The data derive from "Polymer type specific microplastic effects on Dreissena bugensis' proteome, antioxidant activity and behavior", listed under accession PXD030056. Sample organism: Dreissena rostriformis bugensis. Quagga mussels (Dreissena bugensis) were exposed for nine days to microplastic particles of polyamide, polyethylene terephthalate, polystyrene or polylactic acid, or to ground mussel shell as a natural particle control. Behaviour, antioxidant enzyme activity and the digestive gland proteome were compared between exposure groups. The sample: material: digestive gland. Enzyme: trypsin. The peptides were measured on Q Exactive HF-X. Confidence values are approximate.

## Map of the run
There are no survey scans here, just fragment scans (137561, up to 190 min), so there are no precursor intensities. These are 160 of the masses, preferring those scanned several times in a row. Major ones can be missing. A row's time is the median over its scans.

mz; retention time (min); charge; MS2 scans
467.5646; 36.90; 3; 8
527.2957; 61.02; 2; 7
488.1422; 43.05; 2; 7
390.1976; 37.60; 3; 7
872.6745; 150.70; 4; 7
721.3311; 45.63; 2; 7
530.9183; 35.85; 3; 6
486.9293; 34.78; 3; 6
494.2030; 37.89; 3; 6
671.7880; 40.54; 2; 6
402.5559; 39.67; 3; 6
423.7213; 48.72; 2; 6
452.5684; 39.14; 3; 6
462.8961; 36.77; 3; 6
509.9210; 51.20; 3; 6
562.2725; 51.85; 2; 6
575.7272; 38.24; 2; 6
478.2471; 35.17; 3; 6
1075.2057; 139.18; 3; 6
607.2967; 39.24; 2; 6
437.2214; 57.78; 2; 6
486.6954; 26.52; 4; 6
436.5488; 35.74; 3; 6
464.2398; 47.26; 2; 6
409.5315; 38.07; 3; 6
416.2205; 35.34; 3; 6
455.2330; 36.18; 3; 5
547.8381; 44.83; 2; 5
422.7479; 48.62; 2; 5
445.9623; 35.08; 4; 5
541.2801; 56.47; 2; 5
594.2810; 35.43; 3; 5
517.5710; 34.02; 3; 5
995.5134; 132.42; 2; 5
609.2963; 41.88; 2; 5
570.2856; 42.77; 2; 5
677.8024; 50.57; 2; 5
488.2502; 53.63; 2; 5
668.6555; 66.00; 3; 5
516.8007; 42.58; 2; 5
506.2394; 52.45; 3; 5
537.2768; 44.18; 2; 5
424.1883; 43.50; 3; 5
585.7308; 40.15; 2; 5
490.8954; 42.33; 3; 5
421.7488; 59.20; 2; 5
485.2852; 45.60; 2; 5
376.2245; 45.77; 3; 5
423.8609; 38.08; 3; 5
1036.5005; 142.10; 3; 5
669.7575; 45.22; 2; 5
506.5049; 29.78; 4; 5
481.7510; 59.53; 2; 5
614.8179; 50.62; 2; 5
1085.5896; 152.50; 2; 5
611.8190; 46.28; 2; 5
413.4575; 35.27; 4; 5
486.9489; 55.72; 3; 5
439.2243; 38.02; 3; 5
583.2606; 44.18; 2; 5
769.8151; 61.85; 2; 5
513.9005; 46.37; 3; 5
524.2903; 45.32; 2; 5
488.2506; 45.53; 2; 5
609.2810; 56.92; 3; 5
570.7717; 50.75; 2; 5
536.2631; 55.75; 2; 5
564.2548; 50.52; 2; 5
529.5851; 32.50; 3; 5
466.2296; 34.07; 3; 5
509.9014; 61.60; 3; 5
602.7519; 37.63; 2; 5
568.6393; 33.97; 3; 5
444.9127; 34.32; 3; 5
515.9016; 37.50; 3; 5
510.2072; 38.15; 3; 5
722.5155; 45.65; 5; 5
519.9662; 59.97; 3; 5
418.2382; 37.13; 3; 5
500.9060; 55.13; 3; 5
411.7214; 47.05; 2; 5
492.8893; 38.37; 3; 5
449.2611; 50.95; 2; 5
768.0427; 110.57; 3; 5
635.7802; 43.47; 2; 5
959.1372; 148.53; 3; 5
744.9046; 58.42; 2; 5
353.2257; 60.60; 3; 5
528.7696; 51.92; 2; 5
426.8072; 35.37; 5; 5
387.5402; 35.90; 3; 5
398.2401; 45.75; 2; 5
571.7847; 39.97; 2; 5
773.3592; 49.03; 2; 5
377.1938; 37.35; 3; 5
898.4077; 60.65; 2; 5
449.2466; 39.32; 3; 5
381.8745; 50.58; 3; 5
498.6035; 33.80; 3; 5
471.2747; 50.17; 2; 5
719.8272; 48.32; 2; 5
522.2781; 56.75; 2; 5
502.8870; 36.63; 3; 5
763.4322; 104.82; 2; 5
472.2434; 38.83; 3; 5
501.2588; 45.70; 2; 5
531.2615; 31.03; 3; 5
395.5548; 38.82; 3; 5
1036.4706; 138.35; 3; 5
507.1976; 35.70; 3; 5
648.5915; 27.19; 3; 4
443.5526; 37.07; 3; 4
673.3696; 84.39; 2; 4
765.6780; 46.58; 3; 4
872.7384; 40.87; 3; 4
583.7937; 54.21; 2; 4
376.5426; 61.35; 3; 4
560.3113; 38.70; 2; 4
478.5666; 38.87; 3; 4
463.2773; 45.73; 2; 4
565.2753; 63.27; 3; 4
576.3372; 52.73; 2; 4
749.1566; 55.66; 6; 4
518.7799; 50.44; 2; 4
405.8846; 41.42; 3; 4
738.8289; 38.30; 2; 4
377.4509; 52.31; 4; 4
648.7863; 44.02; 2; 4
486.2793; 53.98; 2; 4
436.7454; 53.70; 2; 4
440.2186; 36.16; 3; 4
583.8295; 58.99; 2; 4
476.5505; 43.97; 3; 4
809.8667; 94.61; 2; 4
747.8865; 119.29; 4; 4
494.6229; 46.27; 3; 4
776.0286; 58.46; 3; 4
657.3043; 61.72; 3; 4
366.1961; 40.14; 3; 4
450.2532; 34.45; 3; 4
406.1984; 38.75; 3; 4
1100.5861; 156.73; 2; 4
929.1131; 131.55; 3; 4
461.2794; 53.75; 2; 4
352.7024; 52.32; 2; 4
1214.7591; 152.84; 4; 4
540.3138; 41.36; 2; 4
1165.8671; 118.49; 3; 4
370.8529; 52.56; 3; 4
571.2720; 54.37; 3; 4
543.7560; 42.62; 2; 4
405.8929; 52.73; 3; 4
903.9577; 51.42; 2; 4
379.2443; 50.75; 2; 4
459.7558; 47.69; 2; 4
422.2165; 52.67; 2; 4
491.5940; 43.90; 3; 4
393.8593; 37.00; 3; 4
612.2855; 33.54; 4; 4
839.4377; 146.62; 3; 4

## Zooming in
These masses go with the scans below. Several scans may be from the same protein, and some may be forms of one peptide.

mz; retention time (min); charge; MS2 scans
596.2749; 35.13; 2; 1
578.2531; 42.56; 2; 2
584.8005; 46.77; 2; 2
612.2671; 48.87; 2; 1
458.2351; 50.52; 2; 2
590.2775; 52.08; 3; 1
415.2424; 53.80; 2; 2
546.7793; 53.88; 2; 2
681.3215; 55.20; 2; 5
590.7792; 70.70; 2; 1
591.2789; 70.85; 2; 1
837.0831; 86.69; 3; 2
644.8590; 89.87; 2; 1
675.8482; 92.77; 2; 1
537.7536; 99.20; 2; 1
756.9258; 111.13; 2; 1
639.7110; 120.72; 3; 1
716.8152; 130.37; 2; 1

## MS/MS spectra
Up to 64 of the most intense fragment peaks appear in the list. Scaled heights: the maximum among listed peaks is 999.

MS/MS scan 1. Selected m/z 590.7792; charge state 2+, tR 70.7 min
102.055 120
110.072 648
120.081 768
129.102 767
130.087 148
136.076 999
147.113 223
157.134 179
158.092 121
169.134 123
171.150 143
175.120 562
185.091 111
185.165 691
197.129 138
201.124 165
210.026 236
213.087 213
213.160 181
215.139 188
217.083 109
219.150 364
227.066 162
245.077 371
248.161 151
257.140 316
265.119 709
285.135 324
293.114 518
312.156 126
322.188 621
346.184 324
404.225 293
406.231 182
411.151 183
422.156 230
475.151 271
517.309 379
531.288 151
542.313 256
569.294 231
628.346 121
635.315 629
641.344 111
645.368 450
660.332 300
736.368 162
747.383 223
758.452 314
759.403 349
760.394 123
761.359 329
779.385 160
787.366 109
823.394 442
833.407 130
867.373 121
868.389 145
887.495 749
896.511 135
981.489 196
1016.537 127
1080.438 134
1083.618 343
Identified fragments: 175.120 (y1 +R), 322.188 (y2 +F), 635.315 (y5 +PTD), 736.368 (y6 +T), 823.394 (y7 +S), 245.077 (b2 +ED), 158.092 (y1-NH3), 227.066 (b2-H2O), 102.055 (a1), 217.083 (a2), 120.081 (immonium F)
Putative IDs:
#1 EDISTPTDFR (95%)
From: Neural Wiskott-Aldrich syndrome protein (DPMN_016775, A0A9D4S7H5, Dreissena polymorpha)

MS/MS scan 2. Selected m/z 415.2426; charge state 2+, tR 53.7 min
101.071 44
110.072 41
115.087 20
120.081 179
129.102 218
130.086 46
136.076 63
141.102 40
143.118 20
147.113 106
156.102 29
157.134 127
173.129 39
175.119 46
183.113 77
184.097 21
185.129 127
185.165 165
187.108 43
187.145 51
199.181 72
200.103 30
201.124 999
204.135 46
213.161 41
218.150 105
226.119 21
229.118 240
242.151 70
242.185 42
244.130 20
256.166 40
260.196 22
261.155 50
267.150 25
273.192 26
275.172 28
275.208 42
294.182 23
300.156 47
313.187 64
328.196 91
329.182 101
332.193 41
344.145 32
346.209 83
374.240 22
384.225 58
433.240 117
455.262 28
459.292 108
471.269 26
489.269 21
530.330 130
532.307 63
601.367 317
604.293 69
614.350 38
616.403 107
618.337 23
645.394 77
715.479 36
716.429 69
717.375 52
Identified fragments: 147.113 (y1 +K), 218.150 (y2 +A), 346.209 (y3 +Q), 459.292 (y4 +L), 242.151 (b2 +LQ), 129.102 (y1-H2O), 130.086 (y1-NH3), 201.124 (y2-NH3), 328.196 (y3-H2O), 329.182 (y3-NH3), 313.187 (LQA internal), 101.071 (immonium Q)
Putative IDs:
#1 LQELQAK (65%)
#2 LDAAQALK (5%)
#3 another sequence or form (30%)
Another sequence also explains some of the peaks.

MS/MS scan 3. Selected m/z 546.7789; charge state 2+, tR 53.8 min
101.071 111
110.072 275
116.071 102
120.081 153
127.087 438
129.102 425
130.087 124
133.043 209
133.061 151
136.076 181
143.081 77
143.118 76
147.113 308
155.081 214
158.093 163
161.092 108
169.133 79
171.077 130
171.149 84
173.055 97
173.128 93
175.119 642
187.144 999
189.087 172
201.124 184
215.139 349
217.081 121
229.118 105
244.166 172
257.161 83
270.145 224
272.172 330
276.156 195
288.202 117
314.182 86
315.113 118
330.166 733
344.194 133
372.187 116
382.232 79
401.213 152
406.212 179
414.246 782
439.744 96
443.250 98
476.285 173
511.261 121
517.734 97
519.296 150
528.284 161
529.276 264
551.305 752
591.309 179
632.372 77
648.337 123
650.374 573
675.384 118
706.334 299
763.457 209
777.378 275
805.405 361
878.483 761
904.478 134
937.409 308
Identified fragments: 175.119 (y1 +R), 288.202 (y2 +L), 476.285 (y4 +ST), 591.309 (y5 +D), 706.334 (y6 +D), 805.405 (y7 +V), 904.478 (y8 +V), 189.087 (b2 +ST), 158.093 (y1-NH3), 171.077 (b2-H2O), 270.145 (b3-H2O), 161.092 (a2)
Putative IDs:
#1 STVVDDSTLR (99%)
From: Glycosyltransferase 2-like domain-containing protein (DPMN_086247, A0A9D3YGH6, Dreissena polymorpha)
Probably mixed in: GPC[Carbamidomethyl]EELC[Carbamidomethyl]VK (2+), giving 147.113 (y1), 155.081 (b2), 315.113 (b3), 406.212 (y3), 519.296 (y4), 648.337 (y5), 777.378 (y6), 937.409 (y7)

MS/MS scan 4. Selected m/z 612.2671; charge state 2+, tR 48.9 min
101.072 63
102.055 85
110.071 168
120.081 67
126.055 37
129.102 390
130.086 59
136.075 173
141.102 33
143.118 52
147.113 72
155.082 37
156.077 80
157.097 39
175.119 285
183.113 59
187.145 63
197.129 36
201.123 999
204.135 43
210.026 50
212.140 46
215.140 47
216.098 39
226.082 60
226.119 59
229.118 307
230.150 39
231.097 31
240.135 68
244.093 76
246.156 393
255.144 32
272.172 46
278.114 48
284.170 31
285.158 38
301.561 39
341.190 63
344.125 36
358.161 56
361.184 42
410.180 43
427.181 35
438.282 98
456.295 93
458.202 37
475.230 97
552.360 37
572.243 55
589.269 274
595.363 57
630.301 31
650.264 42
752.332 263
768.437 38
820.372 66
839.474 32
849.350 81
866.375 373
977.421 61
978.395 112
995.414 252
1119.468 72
Identified fragments: 175.119 (y1 +R), 246.156 (y2 +A), 361.184 (y3 +D), 475.230 (y4 +N), 589.269 (y5 +N), 752.332 (y6 +Y), 866.375 (y7 +N), 995.414 (y8 +E), 229.118 (b2 +DL), 358.161 (b3 +E), 458.202 (y4-NH3), 572.243 (y5-NH3), 849.350 (y7-NH3), 201.123 (a2), 216.098 (EN-CO internal), 226.082 (EN-H2O internal), 244.093 (EN internal), 278.114 (NY internal), 102.055 (immonium E), 136.075 (immonium Y)
Putative IDs:
#1 DLENYNNDAR (99%)
From: Dynactin subunit 1 (DPMN_098470, A0A9D4LD31, Dreissena polymorpha)

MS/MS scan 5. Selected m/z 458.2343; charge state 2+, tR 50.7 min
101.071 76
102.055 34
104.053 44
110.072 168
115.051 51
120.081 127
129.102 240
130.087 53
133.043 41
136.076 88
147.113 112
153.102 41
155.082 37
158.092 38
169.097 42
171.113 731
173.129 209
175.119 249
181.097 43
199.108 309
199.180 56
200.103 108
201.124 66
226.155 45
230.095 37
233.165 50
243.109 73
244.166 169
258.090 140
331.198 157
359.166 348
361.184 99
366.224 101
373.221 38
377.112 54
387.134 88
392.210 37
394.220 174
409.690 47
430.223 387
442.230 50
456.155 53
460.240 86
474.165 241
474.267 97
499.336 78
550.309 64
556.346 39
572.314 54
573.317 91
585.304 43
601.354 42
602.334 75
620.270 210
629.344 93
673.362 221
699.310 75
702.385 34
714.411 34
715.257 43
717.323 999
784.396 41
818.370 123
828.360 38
Identified fragments: 175.119 (y1 +R), 373.221 (y3 +PT), 602.334 (y6 +SAA), 673.362 (y7 +A), 243.109 (b2 +NQ), 158.092 (y1-NH3), 585.304 (y6-NH3), 784.396 (y8-NH3), 392.210 (y8-H2O²⁺), 101.071 (immonium Q)
Putative IDs:
#1 NQASAAPTR (50%)
#2 another sequence or form (50%)
From: Uncharacterized protein (DPMN_101228, A0A9D4R9W1, Dreissena polymorpha), if the peptide is right

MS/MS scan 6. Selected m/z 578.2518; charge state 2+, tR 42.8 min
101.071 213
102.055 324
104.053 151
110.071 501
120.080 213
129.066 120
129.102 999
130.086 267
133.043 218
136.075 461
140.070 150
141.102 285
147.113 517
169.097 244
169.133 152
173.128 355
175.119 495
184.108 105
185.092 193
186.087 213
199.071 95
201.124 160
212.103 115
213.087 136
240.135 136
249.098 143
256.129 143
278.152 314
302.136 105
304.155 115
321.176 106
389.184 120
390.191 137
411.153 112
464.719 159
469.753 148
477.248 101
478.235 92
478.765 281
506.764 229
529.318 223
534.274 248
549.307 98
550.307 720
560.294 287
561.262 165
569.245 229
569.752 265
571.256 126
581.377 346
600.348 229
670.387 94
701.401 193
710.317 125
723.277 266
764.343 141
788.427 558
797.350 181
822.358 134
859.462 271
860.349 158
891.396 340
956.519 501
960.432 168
Identified fragments: 147.113 (y1 +K), 278.152 (y2 +M), 478.235 (y4 +AE), 710.317 (y6 +MT), 797.350 (y7 +S), 129.102 (y1-H2O), 130.086 (y1-NH3), 389.184 (y3-H2O), 212.103 (b2-H2O), 213.087 (b2-NH3), 860.349 (b8-H2O), 101.071 (a1), 569.245 (prec-H2O²⁺), 302.136 (TAE internal), 102.055 (immonium E), 104.053 (immonium M), 569.752 (prec-H2O²⁺ 13C)
Putative IDs:
#1 QTESMTAEMK (99%)
From: Dynactin subunit 1 (DPMN_098470, A0A9D4LD31, Dreissena polymorpha)
Probably mixed in: TVPASTAGPTVR (2+), giving 175.119 (y1), 201.124 (b2), 600.348 (y6), 788.427 (y8), 859.462 (y9), 956.519 (y10)

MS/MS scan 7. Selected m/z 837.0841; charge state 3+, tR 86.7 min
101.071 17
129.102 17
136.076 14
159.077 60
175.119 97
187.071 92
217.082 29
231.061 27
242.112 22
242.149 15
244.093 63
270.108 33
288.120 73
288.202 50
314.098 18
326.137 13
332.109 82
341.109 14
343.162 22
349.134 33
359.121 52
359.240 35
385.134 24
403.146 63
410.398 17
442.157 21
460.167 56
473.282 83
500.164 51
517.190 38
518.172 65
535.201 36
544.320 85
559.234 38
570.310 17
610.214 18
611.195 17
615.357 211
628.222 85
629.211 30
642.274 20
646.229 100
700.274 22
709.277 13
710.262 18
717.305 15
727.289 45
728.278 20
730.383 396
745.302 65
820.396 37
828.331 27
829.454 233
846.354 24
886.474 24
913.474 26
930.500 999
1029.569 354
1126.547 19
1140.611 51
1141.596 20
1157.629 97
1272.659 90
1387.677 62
Identified fragments: nothing assigned
Putative IDs: no confident match
Several fragments fit a peptide of similar m/z: DATDDQVTVDAANAIR (2+), giving 175.119 (y1), 187.071 (b2), 288.120 (b3), 288.202 (y2), 359.240 (y3), 403.146 (b4), 473.282 (y4), 518.172 (b5), 544.320 (y5), 615.357 (y6), 646.229 (b6), 730.383 (y7), 745.302 (b7), 829.454 (y8), 930.500 (y9), 1029.569 (y10), 1157.629 (y11), 1272.659 (y12), 1387.677 (y13)

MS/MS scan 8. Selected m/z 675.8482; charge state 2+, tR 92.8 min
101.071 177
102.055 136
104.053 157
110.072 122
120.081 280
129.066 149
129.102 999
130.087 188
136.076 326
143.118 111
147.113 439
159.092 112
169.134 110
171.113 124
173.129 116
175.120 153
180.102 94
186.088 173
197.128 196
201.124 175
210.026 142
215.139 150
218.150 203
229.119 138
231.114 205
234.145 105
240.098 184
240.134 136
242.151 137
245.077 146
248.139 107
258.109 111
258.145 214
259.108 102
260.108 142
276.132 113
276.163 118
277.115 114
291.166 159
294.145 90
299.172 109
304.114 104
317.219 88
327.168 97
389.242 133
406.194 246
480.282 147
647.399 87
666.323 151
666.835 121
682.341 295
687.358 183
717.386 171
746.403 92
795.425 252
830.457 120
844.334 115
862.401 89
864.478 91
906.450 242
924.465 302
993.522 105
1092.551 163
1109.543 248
Identified fragments: 147.113 (y1 +K), 218.150 (y2 +A), 317.219 (y3 +V), 480.282 (y4 +Y), 682.341 (y6 +SD), 795.425 (y7 +L), 924.465 (y8 +E), 1109.543 (y10 +GQ), 129.066 (b2 +AG), 242.151 (b3 +L), 299.172 (b4 +G), 129.102 (y1-H2O), 130.087 (y1-NH3), 201.124 (y2-NH3), 906.450 (y8-H2O), 101.071 (a2), 102.055 (immonium E), 136.076 (immonium Y)
Putative IDs:
#1 AGLGQELSDYVAK (99%)
From: Glycosyltransferase 2-like domain-containing protein (DPMN_086247, A0A9D3YGH6, Dreissena polymorpha)

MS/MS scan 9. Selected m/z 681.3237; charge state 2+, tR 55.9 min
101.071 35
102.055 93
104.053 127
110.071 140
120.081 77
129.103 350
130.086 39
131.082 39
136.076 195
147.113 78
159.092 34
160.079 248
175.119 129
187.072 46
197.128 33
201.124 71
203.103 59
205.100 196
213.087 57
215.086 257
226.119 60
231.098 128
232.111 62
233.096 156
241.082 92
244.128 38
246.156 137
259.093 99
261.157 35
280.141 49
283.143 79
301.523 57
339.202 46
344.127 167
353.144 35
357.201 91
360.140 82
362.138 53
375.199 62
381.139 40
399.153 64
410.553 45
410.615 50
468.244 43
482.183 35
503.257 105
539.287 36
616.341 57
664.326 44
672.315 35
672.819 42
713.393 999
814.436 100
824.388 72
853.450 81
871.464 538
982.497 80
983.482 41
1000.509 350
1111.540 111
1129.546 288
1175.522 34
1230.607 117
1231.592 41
Identified fragments: 175.119 (y1 +R), 246.156 (y2 +A), 375.199 (y3 +E), 503.257 (y4 +Q), 616.341 (y5 +L), 713.393 (y6 +P), 357.201 (y6²⁺), 814.436 (y7 +T), 871.464 (y8 +G), 1000.509 (y9 +E), 1129.546 (y10 +E), 1230.607 (y11 +T), 233.096 (b2 +MT), 362.138 (b3 +E), 853.450 (y8-H2O), 982.497 (y9-H2O), 983.482 (y9-NH3), 1111.540 (y10-H2O), 215.086 (b2-H2O), 344.127 (b3-H2O), 205.100 (a2), 672.315 (prec-H2O²⁺), 187.072 (EG internal), 203.103 (TE-CO internal), 213.087 (TE-H2O internal), 231.098 (TE internal), 241.082 (EE-H2O internal), 259.093 (EE internal), 339.202 (PLQ internal), 360.140 (TEE internal), 468.244 (PLQE internal), 101.071 (immonium Q), 102.055 (immonium E), 104.053 (immonium M), 672.819 (prec-H2O²⁺ 13C)
Putative IDs:
#1 MTEEGTPLQEAR (99%)
From: Malic enzyme NAD-binding domain-containing protein (DPMN_050874, A0A9D4CIQ5, Dreissena polymorpha)

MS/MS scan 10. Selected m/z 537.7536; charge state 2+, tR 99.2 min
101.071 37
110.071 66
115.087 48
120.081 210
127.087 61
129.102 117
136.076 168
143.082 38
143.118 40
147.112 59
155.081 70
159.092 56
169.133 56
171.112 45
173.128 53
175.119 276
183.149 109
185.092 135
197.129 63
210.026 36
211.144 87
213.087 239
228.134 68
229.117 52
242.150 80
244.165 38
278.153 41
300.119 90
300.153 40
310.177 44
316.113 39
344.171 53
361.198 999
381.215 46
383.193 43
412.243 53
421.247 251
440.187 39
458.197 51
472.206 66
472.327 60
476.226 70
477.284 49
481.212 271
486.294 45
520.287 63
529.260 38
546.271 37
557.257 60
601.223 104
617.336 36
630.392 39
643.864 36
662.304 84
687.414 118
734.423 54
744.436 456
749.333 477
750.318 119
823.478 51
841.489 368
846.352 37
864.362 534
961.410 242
Identified fragments: 175.119 (y1 +R), 361.198 (y2 +W), 476.226 (y3 +D), 662.304 (y4 +W), 749.333 (y5 +S), 864.362 (y6 +D), 961.410 (y7 +P), 481.212 (y7²⁺), 211.144 (b2 +LP), 344.171 (y2-NH3), 846.352 (y6-H2O), 472.206 (y7-H2O²⁺), 183.149 (a2), 185.092 (PD-CO internal), 213.087 (PD internal), 300.119 (PDS internal), 601.223 (PDSWD internal), 159.092 (immonium W)
Putative IDs:
#1 LPDSWDWR (99%)
From: Uncharacterized protein (DPMN_004112, A0A9D4MN15, Dreissena polymorpha)

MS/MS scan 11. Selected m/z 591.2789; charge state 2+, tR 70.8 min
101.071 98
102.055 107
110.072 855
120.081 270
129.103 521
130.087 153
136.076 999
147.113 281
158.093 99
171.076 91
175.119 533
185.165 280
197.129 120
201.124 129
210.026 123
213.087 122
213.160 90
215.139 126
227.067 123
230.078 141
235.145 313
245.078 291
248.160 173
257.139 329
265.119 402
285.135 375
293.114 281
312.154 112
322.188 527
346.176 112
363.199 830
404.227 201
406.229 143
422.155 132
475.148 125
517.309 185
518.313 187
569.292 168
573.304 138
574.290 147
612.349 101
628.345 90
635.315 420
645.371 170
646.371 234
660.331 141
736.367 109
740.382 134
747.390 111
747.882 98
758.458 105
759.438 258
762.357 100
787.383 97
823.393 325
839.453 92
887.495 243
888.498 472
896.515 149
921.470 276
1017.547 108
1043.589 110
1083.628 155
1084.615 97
Identified fragments: 175.119 (y1 +R), 322.188 (y2 +F), 635.315 (y5 +PTD), 736.367 (y6 +T), 823.393 (y7 +S), 245.078 (b2 +ED), 158.093 (y1-NH3), 227.067 (b2-H2O), 102.055 (a1), 120.081 (immonium F)
Putative IDs:
#1 EDISTPTDFR isolated at M+1 (99%)
From: Neural Wiskott-Aldrich syndrome protein (DPMN_016775, A0A9D4S7H5, Dreissena polymorpha)

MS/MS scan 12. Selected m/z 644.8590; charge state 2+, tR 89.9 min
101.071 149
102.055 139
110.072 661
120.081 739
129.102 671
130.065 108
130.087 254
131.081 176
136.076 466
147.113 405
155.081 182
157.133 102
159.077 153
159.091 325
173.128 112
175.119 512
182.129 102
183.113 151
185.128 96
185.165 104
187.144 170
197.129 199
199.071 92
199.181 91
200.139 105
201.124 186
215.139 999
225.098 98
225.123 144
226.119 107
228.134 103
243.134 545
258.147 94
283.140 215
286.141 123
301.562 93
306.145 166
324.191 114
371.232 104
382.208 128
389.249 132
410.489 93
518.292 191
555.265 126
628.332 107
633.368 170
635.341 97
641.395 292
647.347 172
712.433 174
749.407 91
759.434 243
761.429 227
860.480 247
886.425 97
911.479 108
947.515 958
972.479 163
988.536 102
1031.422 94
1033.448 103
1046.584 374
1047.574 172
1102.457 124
Identified fragments: 175.119 (y1 +R), 389.249 (y3 +TI), 518.292 (y4 +E), 759.434 (y6 +LQ), 860.480 (y7 +T), 947.515 (y8 +S), 1046.584 (y9 +V), 243.134 (b2 +EL), 225.123 (b2-H2O), 324.191 (b3-H2O), 102.055 (a1), 215.139 (a2), 101.071 (immonium Q)
Putative IDs:
#1 ELVSTLQETIR (99%)
From: Dynactin subunit 1 (DPMN_098470, A0A9D4LD31, Dreissena polymorpha)

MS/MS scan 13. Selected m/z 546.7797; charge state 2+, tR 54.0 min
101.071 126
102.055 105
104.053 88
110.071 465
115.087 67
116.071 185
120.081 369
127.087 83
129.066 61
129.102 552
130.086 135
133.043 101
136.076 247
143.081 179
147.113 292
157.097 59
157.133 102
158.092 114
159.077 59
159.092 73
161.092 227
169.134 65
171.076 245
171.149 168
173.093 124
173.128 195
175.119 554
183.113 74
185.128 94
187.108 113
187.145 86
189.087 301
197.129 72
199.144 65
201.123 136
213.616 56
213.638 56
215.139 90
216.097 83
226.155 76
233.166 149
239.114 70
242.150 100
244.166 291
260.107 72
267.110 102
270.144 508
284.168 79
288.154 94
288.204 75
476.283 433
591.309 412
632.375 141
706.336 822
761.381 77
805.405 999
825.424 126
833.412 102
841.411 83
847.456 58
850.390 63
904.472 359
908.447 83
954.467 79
The same precursor as scan 3 and at about the same time. Recurring here: that scan's b2, y1, y2, y4, y5, y6, y7 and y8.
Identified fragments: 175.119 (y1 +R), 288.204 (y2 +L), 476.283 (y4 +ST), 591.309 (y5 +D), 706.336 (y6 +D), 805.405 (y7 +V), 904.472 (y8 +V), 189.087 (b2 +ST), 288.154 (b3 +V), 158.092 (y1-NH3), 171.076 (b2-H2O), 270.144 (b3-H2O), 161.092 (a2), 171.149 (VV-CO internal), 173.128 (TV-CO internal), 183.113 (TV-H2O internal), 187.145 (TL-CO internal), 197.129 (TL-H2O internal), 199.144 (VV internal), 201.123 (TV internal), 215.139 (TL internal)
Putative IDs:
#1 STVVDDSTLR (99%)
From: Glycosyltransferase 2-like domain-containing protein (DPMN_086247, A0A9D3YGH6, Dreissena polymorpha)

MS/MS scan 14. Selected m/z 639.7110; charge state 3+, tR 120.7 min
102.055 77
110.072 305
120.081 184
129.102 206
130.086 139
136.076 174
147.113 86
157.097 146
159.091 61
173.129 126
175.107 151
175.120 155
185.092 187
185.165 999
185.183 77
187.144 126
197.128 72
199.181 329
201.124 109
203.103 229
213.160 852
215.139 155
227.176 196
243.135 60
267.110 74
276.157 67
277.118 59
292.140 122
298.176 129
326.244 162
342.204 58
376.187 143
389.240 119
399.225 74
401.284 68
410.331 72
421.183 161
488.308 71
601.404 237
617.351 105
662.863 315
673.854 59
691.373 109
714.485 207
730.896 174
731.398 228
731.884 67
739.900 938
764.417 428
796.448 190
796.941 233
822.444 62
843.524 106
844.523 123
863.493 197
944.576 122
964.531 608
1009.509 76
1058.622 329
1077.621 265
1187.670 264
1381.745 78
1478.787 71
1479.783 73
Identified fragments: 175.120 (y1 +R), 401.284 (y3 +LL), 601.404 (y5 +SI), 714.485 (y6 +I), 843.524 (y7 +E), 944.576 (y8 +T), 1058.622 (y9 +N), 1187.670 (y10 +E), 662.863 (y11²⁺ +H), 1381.745 (y12 +G), 691.373 (y12²⁺), 1478.787 (y13 +P), 739.900 (y13²⁺), 796.448 (y14²⁺ +L), 213.160 (b2 +VL), 326.244 (b3 +I), 730.896 (y13-H2O²⁺), 731.398 (y13-NH3²⁺), 863.493 (b16-NH3²⁺), 185.165 (a2), 173.129 (IS-CO internal), 199.181 (LI-CO internal), 201.124 (IS internal), 215.139 (EI-CO internal), 227.176 (LI internal), 243.135 (EI internal), 267.110 (HE internal), 292.140 (PGH internal), 421.183 (PGHE internal), 102.055 (immonium E), 110.072 (immonium H), 1479.783 (y13 13C)
Putative IDs:
#1 VLILPGHENTEISILLR (99%)
From: Dynactin subunit 1 (DPMN_098470, A0A9D4LD31, Dreissena polymorpha)

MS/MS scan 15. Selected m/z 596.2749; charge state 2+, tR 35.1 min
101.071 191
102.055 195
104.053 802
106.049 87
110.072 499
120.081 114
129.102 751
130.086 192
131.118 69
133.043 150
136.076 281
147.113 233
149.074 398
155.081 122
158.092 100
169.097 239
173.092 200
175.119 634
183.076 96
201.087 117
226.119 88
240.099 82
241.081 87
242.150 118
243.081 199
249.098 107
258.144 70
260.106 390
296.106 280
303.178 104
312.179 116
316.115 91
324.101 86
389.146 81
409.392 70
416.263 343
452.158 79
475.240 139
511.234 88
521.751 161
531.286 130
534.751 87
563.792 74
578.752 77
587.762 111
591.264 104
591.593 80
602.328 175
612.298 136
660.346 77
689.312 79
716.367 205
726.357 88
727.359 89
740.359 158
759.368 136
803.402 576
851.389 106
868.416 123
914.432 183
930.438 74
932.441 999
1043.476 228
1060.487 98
Identified fragments: 175.119 (y1 +R), 303.178 (y2 +Q), 416.263 (y3 +L), 531.286 (y4 +D), 602.328 (y5 +A), 716.367 (y6 +N), 803.402 (y7 +S), 932.441 (y8 +E), 1060.487 (y9 +Q), 260.106 (b2 +MQ), 389.146 (b3 +E), 158.092 (y1-NH3), 914.432 (y8-H2O), 1043.476 (y9-NH3), 521.751 (y9-H2O²⁺), 243.081 (b2-NH3), 587.762 (prec-NH3²⁺), 242.150 (LQ internal), 101.071 (immonium Q), 102.055 (immonium E), 104.053 (immonium M)
Putative IDs:
#1 MQESNADLQR (99%)
From: Dynactin subunit 1 (DPMN_098470, A0A9D4LD31, Dreissena polymorpha)

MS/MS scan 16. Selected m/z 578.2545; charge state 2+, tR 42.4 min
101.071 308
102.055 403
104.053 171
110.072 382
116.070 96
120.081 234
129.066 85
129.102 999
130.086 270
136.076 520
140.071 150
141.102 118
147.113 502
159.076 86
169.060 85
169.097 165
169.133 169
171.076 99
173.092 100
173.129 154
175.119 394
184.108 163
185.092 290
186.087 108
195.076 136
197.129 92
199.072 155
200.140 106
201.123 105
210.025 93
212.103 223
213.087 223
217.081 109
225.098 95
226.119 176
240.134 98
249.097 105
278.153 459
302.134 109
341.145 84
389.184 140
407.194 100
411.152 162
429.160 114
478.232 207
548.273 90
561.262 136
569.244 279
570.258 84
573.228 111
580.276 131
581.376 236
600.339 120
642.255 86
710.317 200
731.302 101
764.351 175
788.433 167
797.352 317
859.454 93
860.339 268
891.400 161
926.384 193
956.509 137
Same precursor as scan 6 and at about the same time. The peaks in common include that scan's y1, y2, y4, y6 and y7.
Identified fragments: 147.113 (y1 +K), 278.153 (y2 +M), 407.194 (y3 +E), 478.232 (y4 +A), 710.317 (y6 +MT), 797.352 (y7 +S), 926.384 (y8 +E), 129.102 (y1-H2O), 130.086 (y1-NH3), 389.184 (y3-H2O), 561.262 (y5-H2O), 212.103 (b2-H2O), 213.087 (b2-NH3), 341.145 (b3-H2O), 429.160 (b4-NH3), 731.302 (b7-H2O), 860.339 (b8-H2O), 101.071 (a1), 569.244 (prec-H2O²⁺), 302.134 (TAE internal), 102.055 (immonium E), 104.053 (immonium M)
Putative IDs:
#1 QTESMTAEMK (99%)
From: Dynactin subunit 1 (DPMN_098470, A0A9D4LD31, Dreissena polymorpha)

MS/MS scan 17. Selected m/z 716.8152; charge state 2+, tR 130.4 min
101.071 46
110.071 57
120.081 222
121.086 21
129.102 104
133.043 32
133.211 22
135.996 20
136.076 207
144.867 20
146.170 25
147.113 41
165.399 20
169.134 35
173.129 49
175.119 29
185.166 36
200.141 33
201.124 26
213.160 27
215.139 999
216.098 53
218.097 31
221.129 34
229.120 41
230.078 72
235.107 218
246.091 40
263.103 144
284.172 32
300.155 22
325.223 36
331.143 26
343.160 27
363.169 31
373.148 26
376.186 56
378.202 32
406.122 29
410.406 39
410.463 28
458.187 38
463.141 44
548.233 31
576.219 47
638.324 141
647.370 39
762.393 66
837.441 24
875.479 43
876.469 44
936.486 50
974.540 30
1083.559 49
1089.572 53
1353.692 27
Identified fragments: 215.139 (y2 +PV), 378.202 (y3 +Y), 246.091 (b2 +NM), 406.122 (b3 +C[Carbamidomethyl]), 463.141 (b4 +G), 218.097 (a2), 235.107 (SF internal), 331.143 (C[Carbamidomethyl]GI internal), 120.081 (immonium F), 133.043 (immonium C(cam)), 136.076 (immonium Y), 121.086 (immonium F 13C)
Putative IDs:
#1 NMC[Carbamidomethyl]GIASFSSYPV (80%)
#2 another sequence or form (20%)
From: Uncharacterized protein (DPMN_004112, A0A9D4MN15, Dreissena polymorpha), if the peptide is right

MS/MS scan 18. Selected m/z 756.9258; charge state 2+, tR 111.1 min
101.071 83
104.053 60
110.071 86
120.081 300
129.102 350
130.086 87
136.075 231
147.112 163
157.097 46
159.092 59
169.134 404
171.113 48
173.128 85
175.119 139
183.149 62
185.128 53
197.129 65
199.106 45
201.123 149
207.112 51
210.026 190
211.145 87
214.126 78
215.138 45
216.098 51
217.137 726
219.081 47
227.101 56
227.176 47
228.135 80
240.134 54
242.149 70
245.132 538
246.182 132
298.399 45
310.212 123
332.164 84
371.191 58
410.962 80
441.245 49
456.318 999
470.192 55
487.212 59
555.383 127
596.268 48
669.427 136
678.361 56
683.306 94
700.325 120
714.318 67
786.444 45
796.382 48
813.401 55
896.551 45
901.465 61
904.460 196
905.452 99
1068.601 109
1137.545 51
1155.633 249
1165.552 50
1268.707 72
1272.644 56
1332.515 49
Identified fragments: 147.112 (y1 +K), 246.182 (y2 +V), 456.318 (y4 +PI), 555.383 (y5 +V), 669.427 (y6 +N), 896.551 (y8 +NL), 1068.601 (y10 +GD), 1155.633 (y11 +S), 1268.707 (y12 +I), 245.132 (b2 +LM), 129.102 (y1-H2O), 130.086 (y1-NH3), 714.318 (b7-NH3), 1137.545 (b11-NH3), 217.137 (a2), 169.134 (VP-CO internal), 173.128 (IS-CO internal), 183.149 (PI-CO internal), 197.129 (VP internal), 201.123 (IS internal), 211.145 (PI internal), 228.135 (NL internal), 310.212 (VPI internal), 332.164 (MIS internal), 441.245 (NLNV internal), 104.053 (immonium M)
Putative IDs:
#1 LMISGDNLNVPIVK (99%)
From: Group XV phospholipase A2 (DPMN_173635, A0A9D4IH45, Dreissena polymorpha)

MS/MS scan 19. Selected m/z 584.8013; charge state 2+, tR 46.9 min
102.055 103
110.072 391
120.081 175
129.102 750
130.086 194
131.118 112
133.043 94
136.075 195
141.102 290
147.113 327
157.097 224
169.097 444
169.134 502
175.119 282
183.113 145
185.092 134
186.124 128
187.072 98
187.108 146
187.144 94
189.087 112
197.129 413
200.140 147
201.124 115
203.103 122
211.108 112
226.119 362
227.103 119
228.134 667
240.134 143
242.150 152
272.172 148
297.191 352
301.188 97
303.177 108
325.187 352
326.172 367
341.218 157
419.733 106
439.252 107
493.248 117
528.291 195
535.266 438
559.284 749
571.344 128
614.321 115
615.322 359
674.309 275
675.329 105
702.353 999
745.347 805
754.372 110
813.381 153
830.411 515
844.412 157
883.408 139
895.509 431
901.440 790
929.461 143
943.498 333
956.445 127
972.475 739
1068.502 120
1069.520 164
Identified fragments: 203.103 (y2 +PS), 559.284 (y5 +ARE), 674.309 (y6 +D), 745.347 (y7 +A), 844.412 (y8 +V), 901.440 (y9 +G), 972.475 (y10 +A), 1069.520 (y11 +P), 535.266 (y11²⁺), 197.129 (b2 +VP), 325.187 (b4 +AG), 185.092 (y2-H2O), 169.134 (a2), 297.191 (a4), 226.119 (PAG internal), 228.134 (AGV internal), 102.055 (immonium E)
Putative IDs:
#1 VPAGVADAREPS (99%)
From: 2Fe-2S ferredoxin-type domain-containing protein (DPMN_128435, A0A9D4H3X0, Dreissena polymorpha)

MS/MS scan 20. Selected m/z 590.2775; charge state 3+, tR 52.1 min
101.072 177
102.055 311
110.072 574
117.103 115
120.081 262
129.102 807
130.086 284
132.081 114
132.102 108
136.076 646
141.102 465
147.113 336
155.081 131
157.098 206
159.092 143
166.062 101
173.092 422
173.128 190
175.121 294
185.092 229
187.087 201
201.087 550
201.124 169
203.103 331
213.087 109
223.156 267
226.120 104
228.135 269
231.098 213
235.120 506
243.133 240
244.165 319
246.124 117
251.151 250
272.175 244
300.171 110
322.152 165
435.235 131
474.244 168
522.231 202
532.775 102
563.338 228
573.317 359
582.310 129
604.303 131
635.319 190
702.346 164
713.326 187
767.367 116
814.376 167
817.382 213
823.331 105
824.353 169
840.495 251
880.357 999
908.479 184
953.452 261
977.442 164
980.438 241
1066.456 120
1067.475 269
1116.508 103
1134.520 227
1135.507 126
Identified fragments: nothing assigned
Putative IDs: no confident match

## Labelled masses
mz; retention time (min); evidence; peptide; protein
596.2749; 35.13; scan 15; MQESNADLQR; Dynactin subunit 1 (A0A9D4LD31)
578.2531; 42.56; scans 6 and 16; QTESMTAEMK; Dynactin subunit 1 (A0A9D4LD31)
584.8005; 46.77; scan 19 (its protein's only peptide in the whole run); VPAGVADAREPS; 2Fe-2S ferredoxin-type domain-containing protein (A0A9D4H3X0) (rests on one peptide)
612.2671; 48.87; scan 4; DLENYNNDAR; Dynactin subunit 1 (A0A9D4LD31)
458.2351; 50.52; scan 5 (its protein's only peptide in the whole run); NQASAAPTR (only a guess); Uncharacterized protein (A0A9D4R9W1), if the peptide is right (rests on one peptide)
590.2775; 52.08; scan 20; not assigned; -
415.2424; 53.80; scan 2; LQELQAK (uncertain); -
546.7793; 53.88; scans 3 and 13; STVVDDSTLR; Glycosyltransferase 2-like domain-containing protein (A0A9D3YGH6)
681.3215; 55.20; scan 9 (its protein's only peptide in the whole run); MTEEGTPLQEAR; Malic enzyme NAD-binding domain-containing protein (A0A9D4CIQ5) (rests on one peptide)
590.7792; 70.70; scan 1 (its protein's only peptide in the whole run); EDISTPTDFR; Neural Wiskott-Aldrich syndrome protein (A0A9D4S7H5) (rests on one peptide)
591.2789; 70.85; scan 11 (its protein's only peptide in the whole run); EDISTPTDFR isolated at M+1; Neural Wiskott-Aldrich syndrome protein (A0A9D4S7H5) (rests on one peptide)
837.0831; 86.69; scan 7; not assigned; -
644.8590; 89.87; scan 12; ELVSTLQETIR; Dynactin subunit 1 (A0A9D4LD31)
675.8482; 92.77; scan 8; AGLGQELSDYVAK; Glycosyltransferase 2-like domain-containing protein (A0A9D3YGH6)
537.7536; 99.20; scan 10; LPDSWDWR; Uncharacterized protein (A0A9D4MN15)
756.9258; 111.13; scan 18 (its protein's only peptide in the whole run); LMISGDNLNVPIVK; Group XV phospholipase A2 (A0A9D4IH45) (rests on one peptide)
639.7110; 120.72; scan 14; VLILPGHENTEISILLR; Dynactin subunit 1 (A0A9D4LD31)
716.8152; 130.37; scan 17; NMC[Carbamidomethyl]GIASFSSYPV (uncertain); Uncharacterized protein (A0A9D4MN15), if the peptide is right

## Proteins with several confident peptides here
- Scans 3, 8 and 13: 2 peptides of Glycosyltransferase 2-like domain-containing protein (DPMN_086247, A0A9D3YGH6, Dreissena polymorpha). These scans cover residues 37-46 and 168-180 of its 226 residues.
- Scans 4, 6, 12, 14, 15 and 16: 5 peptides of Dynactin subunit 1 (DPMN_098470, A0A9D4LD31, Dreissena polymorpha). These scans cover residues 309-318, 438-447, 566-576 and 814-840 of its 852 residues.